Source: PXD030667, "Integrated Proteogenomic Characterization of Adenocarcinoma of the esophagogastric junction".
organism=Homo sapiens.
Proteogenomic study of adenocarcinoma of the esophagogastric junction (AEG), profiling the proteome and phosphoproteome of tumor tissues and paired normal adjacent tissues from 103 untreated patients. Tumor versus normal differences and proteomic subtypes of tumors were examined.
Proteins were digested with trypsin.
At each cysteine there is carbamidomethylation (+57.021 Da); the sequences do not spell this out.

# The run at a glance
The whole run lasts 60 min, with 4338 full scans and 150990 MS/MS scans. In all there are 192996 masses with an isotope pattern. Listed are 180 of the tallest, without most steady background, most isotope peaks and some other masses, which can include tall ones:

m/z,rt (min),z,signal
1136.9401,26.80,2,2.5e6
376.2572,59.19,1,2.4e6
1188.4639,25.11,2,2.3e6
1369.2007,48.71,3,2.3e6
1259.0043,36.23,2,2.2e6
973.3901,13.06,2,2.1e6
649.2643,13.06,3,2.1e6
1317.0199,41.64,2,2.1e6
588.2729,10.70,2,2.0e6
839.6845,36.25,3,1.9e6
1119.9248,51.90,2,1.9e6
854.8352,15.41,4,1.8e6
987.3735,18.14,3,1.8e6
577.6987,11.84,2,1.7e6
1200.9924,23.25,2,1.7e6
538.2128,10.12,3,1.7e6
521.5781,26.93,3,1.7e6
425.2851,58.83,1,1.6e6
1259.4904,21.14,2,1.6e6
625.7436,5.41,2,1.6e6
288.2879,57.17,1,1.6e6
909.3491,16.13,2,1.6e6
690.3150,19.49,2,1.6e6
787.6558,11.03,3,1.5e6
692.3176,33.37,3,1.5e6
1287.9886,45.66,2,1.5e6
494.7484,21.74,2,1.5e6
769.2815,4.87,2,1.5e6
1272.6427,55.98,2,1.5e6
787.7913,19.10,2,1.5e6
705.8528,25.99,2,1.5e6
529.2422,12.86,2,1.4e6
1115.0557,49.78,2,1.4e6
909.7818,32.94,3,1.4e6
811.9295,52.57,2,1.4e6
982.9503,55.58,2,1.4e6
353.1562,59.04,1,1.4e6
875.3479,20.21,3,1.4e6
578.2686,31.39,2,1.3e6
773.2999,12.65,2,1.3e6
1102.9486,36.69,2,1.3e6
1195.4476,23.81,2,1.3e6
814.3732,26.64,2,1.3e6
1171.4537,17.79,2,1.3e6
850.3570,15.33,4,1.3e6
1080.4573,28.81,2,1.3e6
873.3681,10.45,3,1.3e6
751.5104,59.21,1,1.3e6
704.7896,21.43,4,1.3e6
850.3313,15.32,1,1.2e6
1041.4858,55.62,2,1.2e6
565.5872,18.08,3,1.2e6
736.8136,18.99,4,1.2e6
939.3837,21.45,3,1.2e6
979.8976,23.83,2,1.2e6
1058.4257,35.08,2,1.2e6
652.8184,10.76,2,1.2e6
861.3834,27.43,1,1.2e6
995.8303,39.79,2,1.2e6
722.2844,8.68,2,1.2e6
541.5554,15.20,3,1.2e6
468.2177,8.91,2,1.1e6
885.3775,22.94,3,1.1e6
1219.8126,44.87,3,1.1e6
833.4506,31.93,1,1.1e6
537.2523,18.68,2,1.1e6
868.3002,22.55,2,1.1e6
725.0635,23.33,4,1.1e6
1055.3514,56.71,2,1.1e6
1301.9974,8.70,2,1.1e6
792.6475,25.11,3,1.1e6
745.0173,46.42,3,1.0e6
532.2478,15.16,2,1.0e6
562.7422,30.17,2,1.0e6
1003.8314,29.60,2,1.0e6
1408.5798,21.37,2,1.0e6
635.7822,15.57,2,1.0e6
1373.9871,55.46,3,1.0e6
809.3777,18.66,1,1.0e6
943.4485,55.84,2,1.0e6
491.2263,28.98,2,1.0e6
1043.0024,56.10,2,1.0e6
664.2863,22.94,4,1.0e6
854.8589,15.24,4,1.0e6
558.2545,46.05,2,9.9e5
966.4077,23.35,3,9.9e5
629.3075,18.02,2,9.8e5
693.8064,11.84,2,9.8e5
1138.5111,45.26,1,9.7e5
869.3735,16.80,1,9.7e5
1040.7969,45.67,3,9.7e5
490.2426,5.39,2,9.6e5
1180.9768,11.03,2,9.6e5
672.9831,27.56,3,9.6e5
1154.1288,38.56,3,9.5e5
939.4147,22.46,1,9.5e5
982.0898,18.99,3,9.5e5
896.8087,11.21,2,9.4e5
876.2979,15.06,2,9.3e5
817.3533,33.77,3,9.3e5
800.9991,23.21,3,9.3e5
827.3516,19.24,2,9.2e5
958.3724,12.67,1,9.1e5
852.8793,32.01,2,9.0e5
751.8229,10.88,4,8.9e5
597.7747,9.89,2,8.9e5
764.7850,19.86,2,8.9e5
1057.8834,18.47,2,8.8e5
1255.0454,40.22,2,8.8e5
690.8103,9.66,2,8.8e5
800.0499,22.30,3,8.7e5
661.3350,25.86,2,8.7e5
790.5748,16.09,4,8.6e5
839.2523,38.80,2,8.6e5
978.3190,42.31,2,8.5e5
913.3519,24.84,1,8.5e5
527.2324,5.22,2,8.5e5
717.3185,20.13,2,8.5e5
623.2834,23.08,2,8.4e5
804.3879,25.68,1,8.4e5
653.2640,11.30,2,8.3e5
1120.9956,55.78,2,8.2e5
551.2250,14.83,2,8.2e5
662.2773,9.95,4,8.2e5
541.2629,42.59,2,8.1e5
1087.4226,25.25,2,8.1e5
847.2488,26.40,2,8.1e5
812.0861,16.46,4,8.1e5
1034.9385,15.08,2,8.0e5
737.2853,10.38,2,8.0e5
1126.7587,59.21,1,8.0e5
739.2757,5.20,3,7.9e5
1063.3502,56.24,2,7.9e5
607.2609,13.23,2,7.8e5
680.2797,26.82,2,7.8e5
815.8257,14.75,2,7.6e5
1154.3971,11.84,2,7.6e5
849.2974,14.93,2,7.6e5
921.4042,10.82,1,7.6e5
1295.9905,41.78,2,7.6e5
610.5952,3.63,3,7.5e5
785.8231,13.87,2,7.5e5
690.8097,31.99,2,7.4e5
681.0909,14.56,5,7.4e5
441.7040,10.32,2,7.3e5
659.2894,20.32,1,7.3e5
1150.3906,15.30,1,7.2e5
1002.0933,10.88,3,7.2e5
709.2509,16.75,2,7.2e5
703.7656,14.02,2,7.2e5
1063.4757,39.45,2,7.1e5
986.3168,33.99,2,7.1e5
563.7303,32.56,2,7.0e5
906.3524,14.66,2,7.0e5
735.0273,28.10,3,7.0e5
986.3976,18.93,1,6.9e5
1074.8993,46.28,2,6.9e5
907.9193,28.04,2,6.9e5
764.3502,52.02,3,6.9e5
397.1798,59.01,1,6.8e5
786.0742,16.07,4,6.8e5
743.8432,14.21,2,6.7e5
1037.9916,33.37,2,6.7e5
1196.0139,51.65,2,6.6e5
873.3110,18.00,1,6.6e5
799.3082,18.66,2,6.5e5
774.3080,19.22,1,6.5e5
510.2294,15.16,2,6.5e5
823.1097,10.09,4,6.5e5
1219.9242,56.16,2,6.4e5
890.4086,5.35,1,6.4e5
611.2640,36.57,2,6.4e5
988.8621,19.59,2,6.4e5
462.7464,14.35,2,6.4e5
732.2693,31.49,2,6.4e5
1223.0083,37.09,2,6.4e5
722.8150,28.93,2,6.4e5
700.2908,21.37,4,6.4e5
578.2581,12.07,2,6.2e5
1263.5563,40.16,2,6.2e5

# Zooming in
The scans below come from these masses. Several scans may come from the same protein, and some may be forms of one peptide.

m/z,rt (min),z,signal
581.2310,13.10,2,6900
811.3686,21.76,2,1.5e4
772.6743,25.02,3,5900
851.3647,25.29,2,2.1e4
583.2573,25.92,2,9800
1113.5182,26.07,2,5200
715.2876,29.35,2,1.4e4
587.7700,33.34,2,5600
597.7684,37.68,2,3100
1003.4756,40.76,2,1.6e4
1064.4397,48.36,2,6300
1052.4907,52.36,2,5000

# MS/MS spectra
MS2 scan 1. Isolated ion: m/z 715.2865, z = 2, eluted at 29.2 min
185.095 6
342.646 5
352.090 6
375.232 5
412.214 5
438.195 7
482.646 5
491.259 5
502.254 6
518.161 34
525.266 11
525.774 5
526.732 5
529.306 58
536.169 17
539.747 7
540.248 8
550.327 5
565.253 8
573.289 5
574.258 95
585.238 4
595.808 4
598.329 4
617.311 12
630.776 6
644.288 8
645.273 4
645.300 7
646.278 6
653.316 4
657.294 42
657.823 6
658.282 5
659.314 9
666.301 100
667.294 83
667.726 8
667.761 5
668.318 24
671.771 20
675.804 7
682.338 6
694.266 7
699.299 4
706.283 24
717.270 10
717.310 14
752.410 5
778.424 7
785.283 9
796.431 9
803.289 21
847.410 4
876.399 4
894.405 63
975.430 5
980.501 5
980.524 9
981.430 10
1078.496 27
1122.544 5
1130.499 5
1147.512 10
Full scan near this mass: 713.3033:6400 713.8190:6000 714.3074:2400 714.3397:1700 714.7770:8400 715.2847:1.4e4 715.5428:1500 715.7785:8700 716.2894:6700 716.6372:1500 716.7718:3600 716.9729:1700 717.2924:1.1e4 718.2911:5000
Likeliest peptide: SPS(ph)PSPTS(ph)PGSLR
Conf.: 98%
Source protein: Serine/threonine-protein kinase DCLK1 (DCLK1, O15075)
Annotation: 375.232 y3 +SLR; 529.306 y5 +PG; 894.405 y8 +PTS(ph); 981.430 y9 +S; 1078.496 y10 +P; 539.747 y10++; 671.771 y12++ +PS(ph); 185.095 b2 +SP; 352.090 b3 +S(ph); 536.169 b5 +PS; 598.329 y6-H3PO4; 796.431 y8-H3PO4; 876.399 y8-H2O; 980.524 y10-H3PO4; 1147.512 y11-H3PO4; 574.258 y11-H3PO4++; 438.195 b5-H3PO4; 518.161 b5-H2O; 803.289 b8-H3PO4; 666.301 parent-H3PO4++; 706.283 parent-H2O++; 540.248 y10++ M+1

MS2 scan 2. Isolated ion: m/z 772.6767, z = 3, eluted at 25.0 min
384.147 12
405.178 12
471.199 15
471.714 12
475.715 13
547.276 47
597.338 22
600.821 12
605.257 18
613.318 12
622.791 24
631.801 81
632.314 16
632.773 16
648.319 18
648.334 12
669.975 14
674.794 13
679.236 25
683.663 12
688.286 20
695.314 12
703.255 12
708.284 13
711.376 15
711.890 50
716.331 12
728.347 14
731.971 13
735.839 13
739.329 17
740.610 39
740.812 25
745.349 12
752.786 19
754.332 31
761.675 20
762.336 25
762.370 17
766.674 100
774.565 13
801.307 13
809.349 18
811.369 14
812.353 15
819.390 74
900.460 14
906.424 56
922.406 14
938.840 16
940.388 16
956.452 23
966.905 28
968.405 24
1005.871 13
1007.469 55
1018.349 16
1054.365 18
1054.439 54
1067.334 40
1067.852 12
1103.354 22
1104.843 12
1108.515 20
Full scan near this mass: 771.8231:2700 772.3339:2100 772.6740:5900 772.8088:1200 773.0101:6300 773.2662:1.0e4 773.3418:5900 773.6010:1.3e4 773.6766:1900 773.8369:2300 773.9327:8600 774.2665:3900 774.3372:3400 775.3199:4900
Likeliest peptide: KS(ph)TGQLNMNPGTTSGNTATAER
Conf.: 70%
Not ruled out: KST(ph)GQLNMNPGTTSGNTATAER, 30%
These differ only in where the modification sits.
Source protein: Protein furry homolog (FRY, Q5TBA9)
Annotation for the leading candidate: 547.276 y5; 648.334 y6 +T; 762.370 y7 +N; 819.390 y8 +G; 906.424 y9 +S; 1007.469 y10 +T; 1108.515 y11 +T; 631.801 y13++ +PG; 754.332 y15++ +MN; 811.369 y16++ +N; 695.314 b6; 809.349 b7 +N; 405.178 b7++; 940.388 b8 +M; 1054.439 b9 +N; 745.349 y7-NH3; 622.791 y13-H2O++; 597.338 b6-H3PO4; 711.376 b7-H3PO4; 956.452 b9-H3PO4; 740.812 b14-NH3++; 766.674 parent-H2O+++

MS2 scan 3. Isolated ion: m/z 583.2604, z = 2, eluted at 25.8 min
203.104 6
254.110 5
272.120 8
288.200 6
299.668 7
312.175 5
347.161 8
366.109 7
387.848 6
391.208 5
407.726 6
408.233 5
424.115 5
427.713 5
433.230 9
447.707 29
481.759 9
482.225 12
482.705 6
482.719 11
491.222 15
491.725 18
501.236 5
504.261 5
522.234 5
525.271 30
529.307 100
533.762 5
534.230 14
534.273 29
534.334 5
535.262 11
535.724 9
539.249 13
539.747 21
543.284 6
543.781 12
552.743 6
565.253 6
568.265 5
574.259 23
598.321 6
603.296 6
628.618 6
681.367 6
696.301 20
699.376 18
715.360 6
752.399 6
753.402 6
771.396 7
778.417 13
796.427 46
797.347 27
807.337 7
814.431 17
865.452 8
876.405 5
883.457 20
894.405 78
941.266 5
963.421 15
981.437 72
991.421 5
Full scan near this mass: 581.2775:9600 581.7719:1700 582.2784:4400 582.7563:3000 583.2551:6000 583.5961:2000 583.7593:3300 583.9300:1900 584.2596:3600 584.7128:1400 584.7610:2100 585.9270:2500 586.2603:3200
Against scan 1, this peptide measures about 264.05 Da lighter. Shared peaks include scan 1's y5, y8, y9 and y10++. Moved by the same mass: that scan's b5 to 272.120 (b3 here).
Likeliest peptide: SPSPTS(ph)PGSLR
Conf.: 99%
Source protein: Serine/threonine-protein kinase DCLK1 (DCLK1, O15075)
Annotation: 288.200 y2 +LR; 529.307 y5 +PGS; 696.301 y6 +S(ph); 797.347 y7 +T; 894.405 y8 +P; 447.707 y8++; 981.437 y9 +S; 491.222 y9++; 539.747 y10++ +P; 272.120 b3 +SPS; 991.421 b10; 598.321 y6-H3PO4; 299.668 y6-H3PO4++; 699.376 y7-H3PO4; 796.427 y8-H3PO4; 876.405 y8-H2O; 883.457 y9-H3PO4; 963.421 y9-H2O; 482.225 y9-H2O++; 482.705 y9-NH3++; 254.110 b3-H2O; 539.249 b6-H3PO4; 534.273 parent-H3PO4++; 574.259 parent-H2O++; 491.725 y9++ M+1

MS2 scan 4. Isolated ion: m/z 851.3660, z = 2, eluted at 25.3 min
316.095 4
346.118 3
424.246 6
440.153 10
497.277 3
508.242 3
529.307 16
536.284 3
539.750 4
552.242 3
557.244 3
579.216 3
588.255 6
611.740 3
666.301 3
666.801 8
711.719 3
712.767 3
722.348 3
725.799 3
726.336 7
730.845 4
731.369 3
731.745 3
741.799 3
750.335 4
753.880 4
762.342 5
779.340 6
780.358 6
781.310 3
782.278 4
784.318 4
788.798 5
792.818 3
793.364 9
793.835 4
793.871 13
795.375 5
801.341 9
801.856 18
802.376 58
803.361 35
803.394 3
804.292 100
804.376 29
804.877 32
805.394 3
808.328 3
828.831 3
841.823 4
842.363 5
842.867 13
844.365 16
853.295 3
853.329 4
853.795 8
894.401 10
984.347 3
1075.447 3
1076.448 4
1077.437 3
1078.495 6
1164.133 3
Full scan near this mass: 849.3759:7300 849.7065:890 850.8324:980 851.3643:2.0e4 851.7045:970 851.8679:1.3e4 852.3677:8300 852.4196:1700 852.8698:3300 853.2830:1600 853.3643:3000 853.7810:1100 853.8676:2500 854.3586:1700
Against scan 1, the neutral mass is about 272.16 Da heavier. Shared peaks include scan 1's y5, y8, y10 and y10++. Moved by the same mass: scan 1's b5 to 808.328 (b8 here).
Likeliest peptide: SGKS(ph)PSPSPTS(ph)PGSLR
Conf.: 85%
Not ruled out: another sequence or form, 15%
Source protein: Serine/threonine-protein kinase DCLK1 (DCLK1, O15075)
Annotation: 529.307 y5; 894.401 y8 +PTS(ph); 1078.495 y10 +PS; 539.750 y10++; 779.340 y14++; 440.153 b4; 808.328 b8; 666.301 y13-H3PO4++; 1075.447 b11-H3PO4; 802.376 parent-H3PO4++; 842.363 parent-H2O++; 842.867 parent-NH3++; 1076.448 b11-H3PO4 M+1

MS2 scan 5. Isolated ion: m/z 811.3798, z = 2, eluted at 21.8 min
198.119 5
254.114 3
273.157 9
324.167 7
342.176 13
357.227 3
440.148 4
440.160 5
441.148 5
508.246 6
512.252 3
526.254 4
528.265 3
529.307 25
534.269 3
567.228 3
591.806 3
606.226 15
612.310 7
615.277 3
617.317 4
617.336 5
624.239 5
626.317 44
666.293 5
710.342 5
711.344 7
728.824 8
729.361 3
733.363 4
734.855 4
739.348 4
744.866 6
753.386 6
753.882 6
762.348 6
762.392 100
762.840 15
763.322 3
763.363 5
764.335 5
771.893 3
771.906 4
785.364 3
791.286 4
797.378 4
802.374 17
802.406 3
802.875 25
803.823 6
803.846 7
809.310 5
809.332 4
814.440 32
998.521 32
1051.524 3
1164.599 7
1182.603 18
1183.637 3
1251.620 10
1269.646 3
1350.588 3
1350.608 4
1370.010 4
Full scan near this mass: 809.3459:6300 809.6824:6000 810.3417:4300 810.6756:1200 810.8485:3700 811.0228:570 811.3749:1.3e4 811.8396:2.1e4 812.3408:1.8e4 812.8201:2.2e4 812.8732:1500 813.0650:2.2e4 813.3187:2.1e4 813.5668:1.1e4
Compared with scan 4, the neutral mass is about 79.97 Da lighter. The peaks in common include that scan's b4 and y5. Shifted by that mass, divided by the ion's charge: that scan's y8 to 814.440, y10 to 998.521, y14++ to 739.348.
Likeliest peptide: SGKS(ph)PSPSPTSPGSLR
Conf.: 90%
Source protein: Serine/threonine-protein kinase DCLK1 (DCLK1, O15075)
Annotation: 529.307 y5; 814.440 y8 +PTS; 998.521 y10 +PS; 1182.603 y12 +PS; 591.806 y12++; 739.348 y14++ +KS(ph); 273.157 b3 +SGK; 440.148 b4 +S(ph); 624.239 b6 +PS; 357.227 y3-H2O; 534.269 y11-H2O++; 1164.599 y12-H2O; 1251.620 y13-H3PO4; 626.317 y13-H3PO4++; 666.293 y13-H2O++; 342.176 b4-H3PO4; 526.254 b6-H3PO4; 606.226 b6-H2O; 710.342 b8-H3PO4; 791.286 b8-NH3; 762.392 parent-H3PO4++; 802.374 parent-H2O++; 802.875 parent-NH3++

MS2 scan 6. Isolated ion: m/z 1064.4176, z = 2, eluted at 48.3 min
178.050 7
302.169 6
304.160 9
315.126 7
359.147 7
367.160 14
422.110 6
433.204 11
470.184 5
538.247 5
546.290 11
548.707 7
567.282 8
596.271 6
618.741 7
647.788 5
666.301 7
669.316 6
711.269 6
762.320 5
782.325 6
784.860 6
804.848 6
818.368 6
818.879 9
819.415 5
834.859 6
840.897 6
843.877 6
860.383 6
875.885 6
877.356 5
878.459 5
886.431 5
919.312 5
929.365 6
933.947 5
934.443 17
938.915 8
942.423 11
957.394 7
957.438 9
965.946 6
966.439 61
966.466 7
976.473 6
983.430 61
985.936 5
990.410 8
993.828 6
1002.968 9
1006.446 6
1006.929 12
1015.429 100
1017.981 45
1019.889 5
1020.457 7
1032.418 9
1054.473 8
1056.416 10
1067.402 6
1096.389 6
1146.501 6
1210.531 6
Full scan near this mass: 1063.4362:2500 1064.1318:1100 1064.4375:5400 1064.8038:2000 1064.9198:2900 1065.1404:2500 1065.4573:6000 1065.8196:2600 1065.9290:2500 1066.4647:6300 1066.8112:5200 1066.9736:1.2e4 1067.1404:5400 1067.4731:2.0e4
Likeliest peptide: S(ph)LDS(ph)LDKCDM(ox)QILEER
Conf.: 90%
Source protein: Protein furry homolog (FRY, Q5TBA9)
Annotation: 304.160 y2 +ER; 433.204 y3 +E; 546.290 y4 +L; 669.316 y10++; 919.312 b7; 596.271 y9-H2O++; 1096.389 b9-H3PO4; 548.707 b9-H3PO4++; 1015.429 parent-H3PO4++; 1032.418 parent-CH4SO++

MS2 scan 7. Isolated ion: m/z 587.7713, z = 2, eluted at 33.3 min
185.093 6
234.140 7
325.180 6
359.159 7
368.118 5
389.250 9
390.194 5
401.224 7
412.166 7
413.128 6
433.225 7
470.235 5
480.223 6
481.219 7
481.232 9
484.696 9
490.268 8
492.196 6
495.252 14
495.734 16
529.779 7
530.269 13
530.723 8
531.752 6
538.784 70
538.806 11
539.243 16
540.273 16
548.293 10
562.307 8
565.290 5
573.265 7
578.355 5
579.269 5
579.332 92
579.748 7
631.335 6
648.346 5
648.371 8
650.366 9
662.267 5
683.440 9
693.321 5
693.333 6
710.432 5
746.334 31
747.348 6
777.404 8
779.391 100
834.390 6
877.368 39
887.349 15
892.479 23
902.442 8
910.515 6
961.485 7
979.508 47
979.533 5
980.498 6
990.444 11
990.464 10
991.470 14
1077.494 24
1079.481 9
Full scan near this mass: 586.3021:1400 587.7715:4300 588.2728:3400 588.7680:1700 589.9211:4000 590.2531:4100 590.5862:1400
Likeliest peptide: PSIMS(ph)PGHLR
Conf.: 99%
Source protein: Protein furry homolog (FRY, Q5TBA9)
Annotation: 579.332 y5; 746.334 y6 +S(ph); 877.368 y7 +M; 990.464 y8 +I; 495.734 y8++; 1077.494 y9 +S; 539.243 y9++; 185.093 b2 +PS; 887.349 b8; 562.307 y5-NH3; 779.391 y7-H3PO4; 892.479 y8-H3PO4; 979.508 y9-H3PO4; 490.268 y9-H3PO4++; 902.442 b9-H3PO4; 538.784 parent-H3PO4++; 579.269 parent-NH3++

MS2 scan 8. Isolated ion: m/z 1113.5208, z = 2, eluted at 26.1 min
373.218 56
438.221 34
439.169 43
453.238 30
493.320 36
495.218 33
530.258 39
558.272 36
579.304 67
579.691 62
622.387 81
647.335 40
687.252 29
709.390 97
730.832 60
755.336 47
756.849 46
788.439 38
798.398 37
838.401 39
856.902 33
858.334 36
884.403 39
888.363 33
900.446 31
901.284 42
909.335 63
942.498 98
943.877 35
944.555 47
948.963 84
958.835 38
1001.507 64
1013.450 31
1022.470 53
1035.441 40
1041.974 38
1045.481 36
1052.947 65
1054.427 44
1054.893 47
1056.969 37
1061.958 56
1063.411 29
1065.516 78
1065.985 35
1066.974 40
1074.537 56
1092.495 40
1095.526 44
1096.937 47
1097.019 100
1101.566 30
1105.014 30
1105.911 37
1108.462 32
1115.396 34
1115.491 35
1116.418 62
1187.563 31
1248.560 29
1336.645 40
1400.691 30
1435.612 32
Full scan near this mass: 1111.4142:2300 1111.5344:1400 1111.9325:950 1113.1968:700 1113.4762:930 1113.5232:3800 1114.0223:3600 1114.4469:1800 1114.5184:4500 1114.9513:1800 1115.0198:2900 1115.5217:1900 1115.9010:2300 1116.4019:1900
Likeliest peptide: SKS(ph)PASTSSVNGTPGSQLSTPR
Conf.: 25%
Not ruled out: S(ph)KSPASTSSVNGTPGSQLSTPR, 20%; another sequence or form, 55%
These differ only in where the modification sits.
Source protein: Serine/threonine-protein kinase DCLK1 (DCLK1, O15075), if the peptide is right
Annotation for the leading candidate: 373.218 y3 +TPR; 788.439 y7; 942.498 y9 +PG; 1400.691 y14; 838.401 y17++ +STS; 453.238 b5-H3PO4; 1108.462 b11-H2O; 1105.014 parent-NH3++

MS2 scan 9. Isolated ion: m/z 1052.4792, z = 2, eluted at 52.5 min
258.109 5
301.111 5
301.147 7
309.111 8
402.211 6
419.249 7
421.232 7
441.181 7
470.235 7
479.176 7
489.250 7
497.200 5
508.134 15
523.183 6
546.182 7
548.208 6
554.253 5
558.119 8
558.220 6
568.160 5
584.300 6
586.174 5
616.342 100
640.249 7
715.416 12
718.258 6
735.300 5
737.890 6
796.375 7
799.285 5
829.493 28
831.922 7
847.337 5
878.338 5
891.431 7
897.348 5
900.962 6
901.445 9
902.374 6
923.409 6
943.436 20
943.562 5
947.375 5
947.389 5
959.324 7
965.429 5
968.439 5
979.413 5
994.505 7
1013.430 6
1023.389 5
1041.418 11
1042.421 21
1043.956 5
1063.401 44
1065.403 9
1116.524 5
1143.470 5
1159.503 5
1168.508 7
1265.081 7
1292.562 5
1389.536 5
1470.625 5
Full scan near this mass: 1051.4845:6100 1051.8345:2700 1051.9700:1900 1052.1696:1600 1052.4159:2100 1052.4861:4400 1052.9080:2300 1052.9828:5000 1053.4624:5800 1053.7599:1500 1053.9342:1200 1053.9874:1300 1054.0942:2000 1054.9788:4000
Likeliest peptide: S(ph)TSSTSSGSNSNVLVPVSWK
Conf.: 15%
Not ruled out: STSSTSSGS(ph)NSNVLVPVSWK, 10%; STSSTSSGSNS(ph)NVLVPVSWK, 10%; STSSTSS(ph)GSNSNVLVPVSWK, 10%; another sequence or form, 55%
These differ only in where the modification sits.
Source protein: Protein furry homolog (FRY, Q5TBA9), if the peptide is right
Annotation for the leading candidate: 616.342 y5; 715.416 y6 +V; 1389.536 b14; 402.211 y3-H2O; 258.109 b3-H3PO4; 878.338 b10-H3PO4; 1470.625 b15-H2O; 1043.956 parent-NH3++

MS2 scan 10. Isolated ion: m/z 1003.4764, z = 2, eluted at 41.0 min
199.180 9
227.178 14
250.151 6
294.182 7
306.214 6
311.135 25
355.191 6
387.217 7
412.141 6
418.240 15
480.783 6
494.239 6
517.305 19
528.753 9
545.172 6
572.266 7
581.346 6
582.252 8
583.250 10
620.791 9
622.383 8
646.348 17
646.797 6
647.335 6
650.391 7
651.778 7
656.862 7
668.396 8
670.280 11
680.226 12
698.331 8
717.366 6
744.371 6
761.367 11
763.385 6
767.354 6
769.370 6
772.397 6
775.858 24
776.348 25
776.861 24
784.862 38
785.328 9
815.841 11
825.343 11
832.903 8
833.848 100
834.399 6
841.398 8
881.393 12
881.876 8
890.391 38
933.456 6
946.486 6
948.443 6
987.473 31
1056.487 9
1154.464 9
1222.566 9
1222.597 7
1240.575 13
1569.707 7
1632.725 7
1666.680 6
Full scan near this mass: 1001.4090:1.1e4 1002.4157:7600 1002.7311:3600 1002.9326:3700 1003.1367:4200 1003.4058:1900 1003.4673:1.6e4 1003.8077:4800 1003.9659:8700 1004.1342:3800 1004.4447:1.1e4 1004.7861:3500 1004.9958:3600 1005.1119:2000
Likeliest peptide: LLLPGSSPSS(ph)PEDEVKDR
Conf.: 98%
Source protein: Protein furry homolog (FRY, Q5TBA9)
Annotation: 418.240 y3 +KDR; 517.305 y4 +V; 646.348 y5 +E; 761.367 y6 +D; 987.473 y8 +PE; 1154.464 y9 +S(ph); 785.328 y14++; 1666.680 y15 +P; 833.848 y15++; 890.391 y16++ +L; 227.178 b2 +LL; 668.396 b7; 1056.487 y9-H3PO4; 528.753 y9-H3PO4++; 572.266 y10-H3PO4++; 1240.575 y11-H3PO4; 620.791 y11-H3PO4++; 784.862 y15-H3PO4++; 825.343 y15-NH3++; 841.398 y16-H3PO4++; 881.393 y16-H2O++; 881.876 y16-NH3++; 650.391 b7-H2O; 199.180 a2; 698.331 PEDEVK internal

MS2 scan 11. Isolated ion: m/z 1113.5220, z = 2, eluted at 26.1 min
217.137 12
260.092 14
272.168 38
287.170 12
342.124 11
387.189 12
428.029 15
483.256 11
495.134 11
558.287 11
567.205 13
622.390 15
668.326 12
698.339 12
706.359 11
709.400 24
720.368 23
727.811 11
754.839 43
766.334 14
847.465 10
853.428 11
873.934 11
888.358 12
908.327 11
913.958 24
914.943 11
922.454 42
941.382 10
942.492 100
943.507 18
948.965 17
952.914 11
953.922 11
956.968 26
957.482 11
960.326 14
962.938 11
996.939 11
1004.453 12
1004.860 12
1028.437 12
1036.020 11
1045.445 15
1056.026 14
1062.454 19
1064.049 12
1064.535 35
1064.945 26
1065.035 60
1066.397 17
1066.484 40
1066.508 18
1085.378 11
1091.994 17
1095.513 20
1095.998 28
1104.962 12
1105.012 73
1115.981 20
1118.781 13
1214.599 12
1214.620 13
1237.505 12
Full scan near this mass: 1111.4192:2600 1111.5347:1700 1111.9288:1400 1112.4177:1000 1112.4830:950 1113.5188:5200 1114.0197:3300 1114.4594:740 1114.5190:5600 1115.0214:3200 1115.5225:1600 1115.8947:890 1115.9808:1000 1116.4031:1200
Likeliest peptide: SKSPASTSS(ph)VNGTPGSQLSTPR
Conf.: 15%
Not ruled out: SKSPASTS(ph)SVNGTPGSQLSTPR, 10%; SKS(ph)PASTSSVNGTPGSQLSTPR, 10%; S(ph)KSPASTSSVNGTPGSQLSTPR, 10%; another sequence or form, 55%
These differ only in where the modification sits.
Source protein: Serine/threonine-protein kinase DCLK1 (DCLK1, O15075), if the peptide is right
Annotation for the leading candidate: 272.168 y2 +PR; 942.492 y9; 1214.620 y12 +NGT; 558.287 b6; 953.922 y19-NH3++; 956.968 y20-H3PO4++; 996.939 y20-H2O++; 1064.535 parent-H3PO4++; 1105.012 parent-NH3++; 483.256 PGSQL internal; 1065.035 parent-H3PO4++ M+1

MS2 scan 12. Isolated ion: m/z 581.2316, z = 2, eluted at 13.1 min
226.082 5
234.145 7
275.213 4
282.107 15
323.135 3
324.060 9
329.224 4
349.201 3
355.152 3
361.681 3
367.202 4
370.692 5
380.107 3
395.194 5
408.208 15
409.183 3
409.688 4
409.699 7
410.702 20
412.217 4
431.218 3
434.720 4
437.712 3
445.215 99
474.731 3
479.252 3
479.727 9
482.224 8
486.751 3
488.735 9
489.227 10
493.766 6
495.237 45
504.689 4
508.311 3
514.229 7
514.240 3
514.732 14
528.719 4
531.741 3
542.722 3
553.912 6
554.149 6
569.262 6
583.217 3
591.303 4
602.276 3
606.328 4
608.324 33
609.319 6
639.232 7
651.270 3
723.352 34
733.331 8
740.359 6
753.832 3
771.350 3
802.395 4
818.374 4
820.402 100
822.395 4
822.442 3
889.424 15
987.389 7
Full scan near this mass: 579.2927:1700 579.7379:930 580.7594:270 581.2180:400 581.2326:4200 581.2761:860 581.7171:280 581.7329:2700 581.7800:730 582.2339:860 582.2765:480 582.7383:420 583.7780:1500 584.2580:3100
Likeliest peptide: SSS(ph)PDLSSSSK
Conf.: 99%
Source protein: Protein furry homolog (FRY, Q5TBA9)
Annotation: 234.145 y2 +SK; 408.208 y4 +SS; 495.237 y5 +S; 608.324 y6 +L; 723.352 y7 +D; 820.402 y8 +P; 410.702 y8++; 987.389 y9 +S(ph); 554.149 b5; 591.303 y6-NH3; 802.395 y8-H2O; 889.424 y9-H3PO4; 445.215 y9-H3PO4++; 488.735 y10-H3PO4++; 528.719 y10-H2O++; 324.060 b3-H2O; 569.262 b6-H3PO4

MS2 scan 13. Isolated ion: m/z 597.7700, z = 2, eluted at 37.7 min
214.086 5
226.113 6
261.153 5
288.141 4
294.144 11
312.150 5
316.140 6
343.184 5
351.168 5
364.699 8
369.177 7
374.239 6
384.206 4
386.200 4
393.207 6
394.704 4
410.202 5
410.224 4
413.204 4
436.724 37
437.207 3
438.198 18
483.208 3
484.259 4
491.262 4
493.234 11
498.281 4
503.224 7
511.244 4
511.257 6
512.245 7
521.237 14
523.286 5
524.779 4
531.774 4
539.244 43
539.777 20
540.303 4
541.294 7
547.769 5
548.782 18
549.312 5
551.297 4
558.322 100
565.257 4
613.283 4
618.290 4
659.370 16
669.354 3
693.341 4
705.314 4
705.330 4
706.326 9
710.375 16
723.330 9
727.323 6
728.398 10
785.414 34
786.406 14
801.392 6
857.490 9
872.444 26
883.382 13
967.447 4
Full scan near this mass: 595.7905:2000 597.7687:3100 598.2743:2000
Likeliest peptide: (pyro)-QLSGS(ph)TPSLNK
Conf.: 99%
Source protein: Protein furry homolog (FRY, Q5TBA9)
Annotation: 261.153 y2 +NK; 374.239 y3 +L; 558.322 y5 +PS; 659.370 y6 +T; 883.382 y8 +GS(ph); 312.150 b3 +(pyro)-QLS; 369.177 b4 +G; 541.294 y5-NH3; 728.398 y7-H3PO4; 364.699 y7-H3PO4++; 785.414 y8-H3PO4; 393.207 y8-H3PO4++; 872.444 y9-H3PO4; 436.724 y9-H3PO4++; 294.144 b3-H2O; 351.168 b4-H2O; 438.198 b5-H3PO4; 539.244 b6-H3PO4; 723.330 b8-H3PO4; 548.782 parent-H3PO4++

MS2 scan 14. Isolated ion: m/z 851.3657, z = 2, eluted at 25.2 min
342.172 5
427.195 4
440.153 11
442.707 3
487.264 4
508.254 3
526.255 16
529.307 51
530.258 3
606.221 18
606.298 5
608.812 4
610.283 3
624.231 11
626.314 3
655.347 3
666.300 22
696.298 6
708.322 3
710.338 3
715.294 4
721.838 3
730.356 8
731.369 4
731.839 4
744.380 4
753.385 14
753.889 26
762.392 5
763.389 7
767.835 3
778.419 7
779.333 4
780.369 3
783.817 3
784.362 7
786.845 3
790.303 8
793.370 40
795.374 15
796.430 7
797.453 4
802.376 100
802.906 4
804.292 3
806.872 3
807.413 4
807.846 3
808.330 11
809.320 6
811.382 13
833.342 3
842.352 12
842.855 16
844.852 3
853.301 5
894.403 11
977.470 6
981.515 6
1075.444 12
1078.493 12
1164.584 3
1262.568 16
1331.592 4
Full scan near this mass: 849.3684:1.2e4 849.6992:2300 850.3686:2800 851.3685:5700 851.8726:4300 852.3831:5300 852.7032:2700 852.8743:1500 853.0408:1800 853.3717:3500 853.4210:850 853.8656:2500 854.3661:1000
The same precursor as scan 4 and at about the same time. Shared peaks include that scan's b4, b8, y5, y8, y10 and y14++.
Likeliest peptide: SGKS(ph)PSPSPTS(ph)PGSLR
Conf.: 98%
Source protein: Serine/threonine-protein kinase DCLK1 (DCLK1, O15075)
Annotation: 529.307 y5; 696.298 y6 +S(ph); 894.403 y8 +PT; 1078.493 y10 +PS; 1262.568 y12 +PS; 715.294 y13++ +S(ph); 779.333 y14++ +K; 807.846 y15++ +G; 440.153 b4; 624.231 b6 +PS; 808.330 b8 +PS; 796.430 y8-H3PO4; 1164.584 y12-H3PO4; 1331.592 y13-H3PO4; 666.300 y13-H3PO4++; 730.356 y14-H3PO4++; 342.172 b4-H3PO4; 526.255 b6-H3PO4; 606.221 b6-H2O; 710.338 b8-H3PO4; 790.303 b8-H2O; 1075.444 b11-H3PO4; 802.376 parent-H3PO4++; 842.352 parent-H2O++; 842.855 parent-NH3++

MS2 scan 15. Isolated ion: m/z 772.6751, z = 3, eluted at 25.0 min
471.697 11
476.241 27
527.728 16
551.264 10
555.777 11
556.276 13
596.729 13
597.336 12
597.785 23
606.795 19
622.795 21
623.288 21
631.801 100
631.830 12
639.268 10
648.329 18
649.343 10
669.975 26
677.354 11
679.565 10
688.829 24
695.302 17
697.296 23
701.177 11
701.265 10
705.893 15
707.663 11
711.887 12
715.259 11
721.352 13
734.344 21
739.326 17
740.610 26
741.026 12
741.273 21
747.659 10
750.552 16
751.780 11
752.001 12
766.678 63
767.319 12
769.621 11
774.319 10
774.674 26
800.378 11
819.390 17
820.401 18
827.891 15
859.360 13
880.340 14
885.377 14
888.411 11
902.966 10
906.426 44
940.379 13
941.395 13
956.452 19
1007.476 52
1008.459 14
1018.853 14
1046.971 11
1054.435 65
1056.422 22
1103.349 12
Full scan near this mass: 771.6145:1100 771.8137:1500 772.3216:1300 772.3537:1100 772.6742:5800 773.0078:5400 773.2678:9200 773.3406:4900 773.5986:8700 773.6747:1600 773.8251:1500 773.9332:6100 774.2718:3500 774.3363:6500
Likeliest peptide: KS(ph)TGQLNMNPGTTSGNTATAER
Conf.: 65%
Not ruled out: KST(ph)GQLNMNPGTTSGNTATAER, 25%
These differ only in where the modification sits.
Source protein: Protein furry homolog (FRY, Q5TBA9)
Annotation for the leading candidate: 476.241 y4; 648.329 y6 +TA; 819.390 y8 +GN; 906.426 y9 +S; 1007.476 y10 +T; 631.801 y13++ +PGT; 688.829 y14++ +N; 695.302 b6; 940.379 b8 +NM; 1054.435 b9 +N; 527.728 b9++; 885.377 b17++; 888.411 y9-H2O; 622.795 y13-H2O++; 623.288 y13-NH3++; 597.336 b6-H3PO4; 956.452 b9-H3PO4; 555.777 b11-H3PO4++; 697.296 b13-NH3++; 766.678 parent-H2O+++; 556.276 b11-H3PO4++ M+1

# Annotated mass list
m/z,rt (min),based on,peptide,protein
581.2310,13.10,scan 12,SSS(ph)PDLSSSSK,FRY
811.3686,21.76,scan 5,SGKS(ph)PSPSPTSPGSLR,DCLK1
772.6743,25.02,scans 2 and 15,KS(ph)TGQLNMNPGTTSGNTATAER (site uncertain),FRY
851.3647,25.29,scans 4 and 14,SGKS(ph)PSPSPTS(ph)PGSLR,DCLK1
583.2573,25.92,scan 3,SPSPTS(ph)PGSLR,DCLK1
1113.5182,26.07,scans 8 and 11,SKS(ph)PASTSSVNGTPGSQLSTPR (only a guess),"DCLK1, if the peptide is right"
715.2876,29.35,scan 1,SPS(ph)PSPTS(ph)PGSLR,DCLK1
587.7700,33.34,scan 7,PSIMS(ph)PGHLR,FRY
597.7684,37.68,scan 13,(pyro)-QLSGS(ph)TPSLNK,FRY
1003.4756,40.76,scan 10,LLLPGSSPSS(ph)PEDEVKDR,FRY
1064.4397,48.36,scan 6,S(ph)LDS(ph)LDKCDM(ox)QILEER,FRY
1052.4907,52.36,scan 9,S(ph)TSSTSSGSNSNVLVPVSWK (only a guess),"FRY, if the peptide is right"

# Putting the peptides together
- Scans 1, 3, 4, 5 and 14: 3 peptides of Serine/threonine-protein kinase DCLK1 (DCLK1, O15075). These scans cover residues 327-342 of its 740 residues. Scans 8 and 11 may belong here too.
- Scans 2, 6, 7, 10, 12, 13 and 15: 6 peptides of Protein furry homolog (FRY, Q5TBA9). These scans cover residues 928-937, 1374-1391, 1938-1948, 1954-1975 and 2487-2513 of its 3013 residues. Scan 9 may belong here too.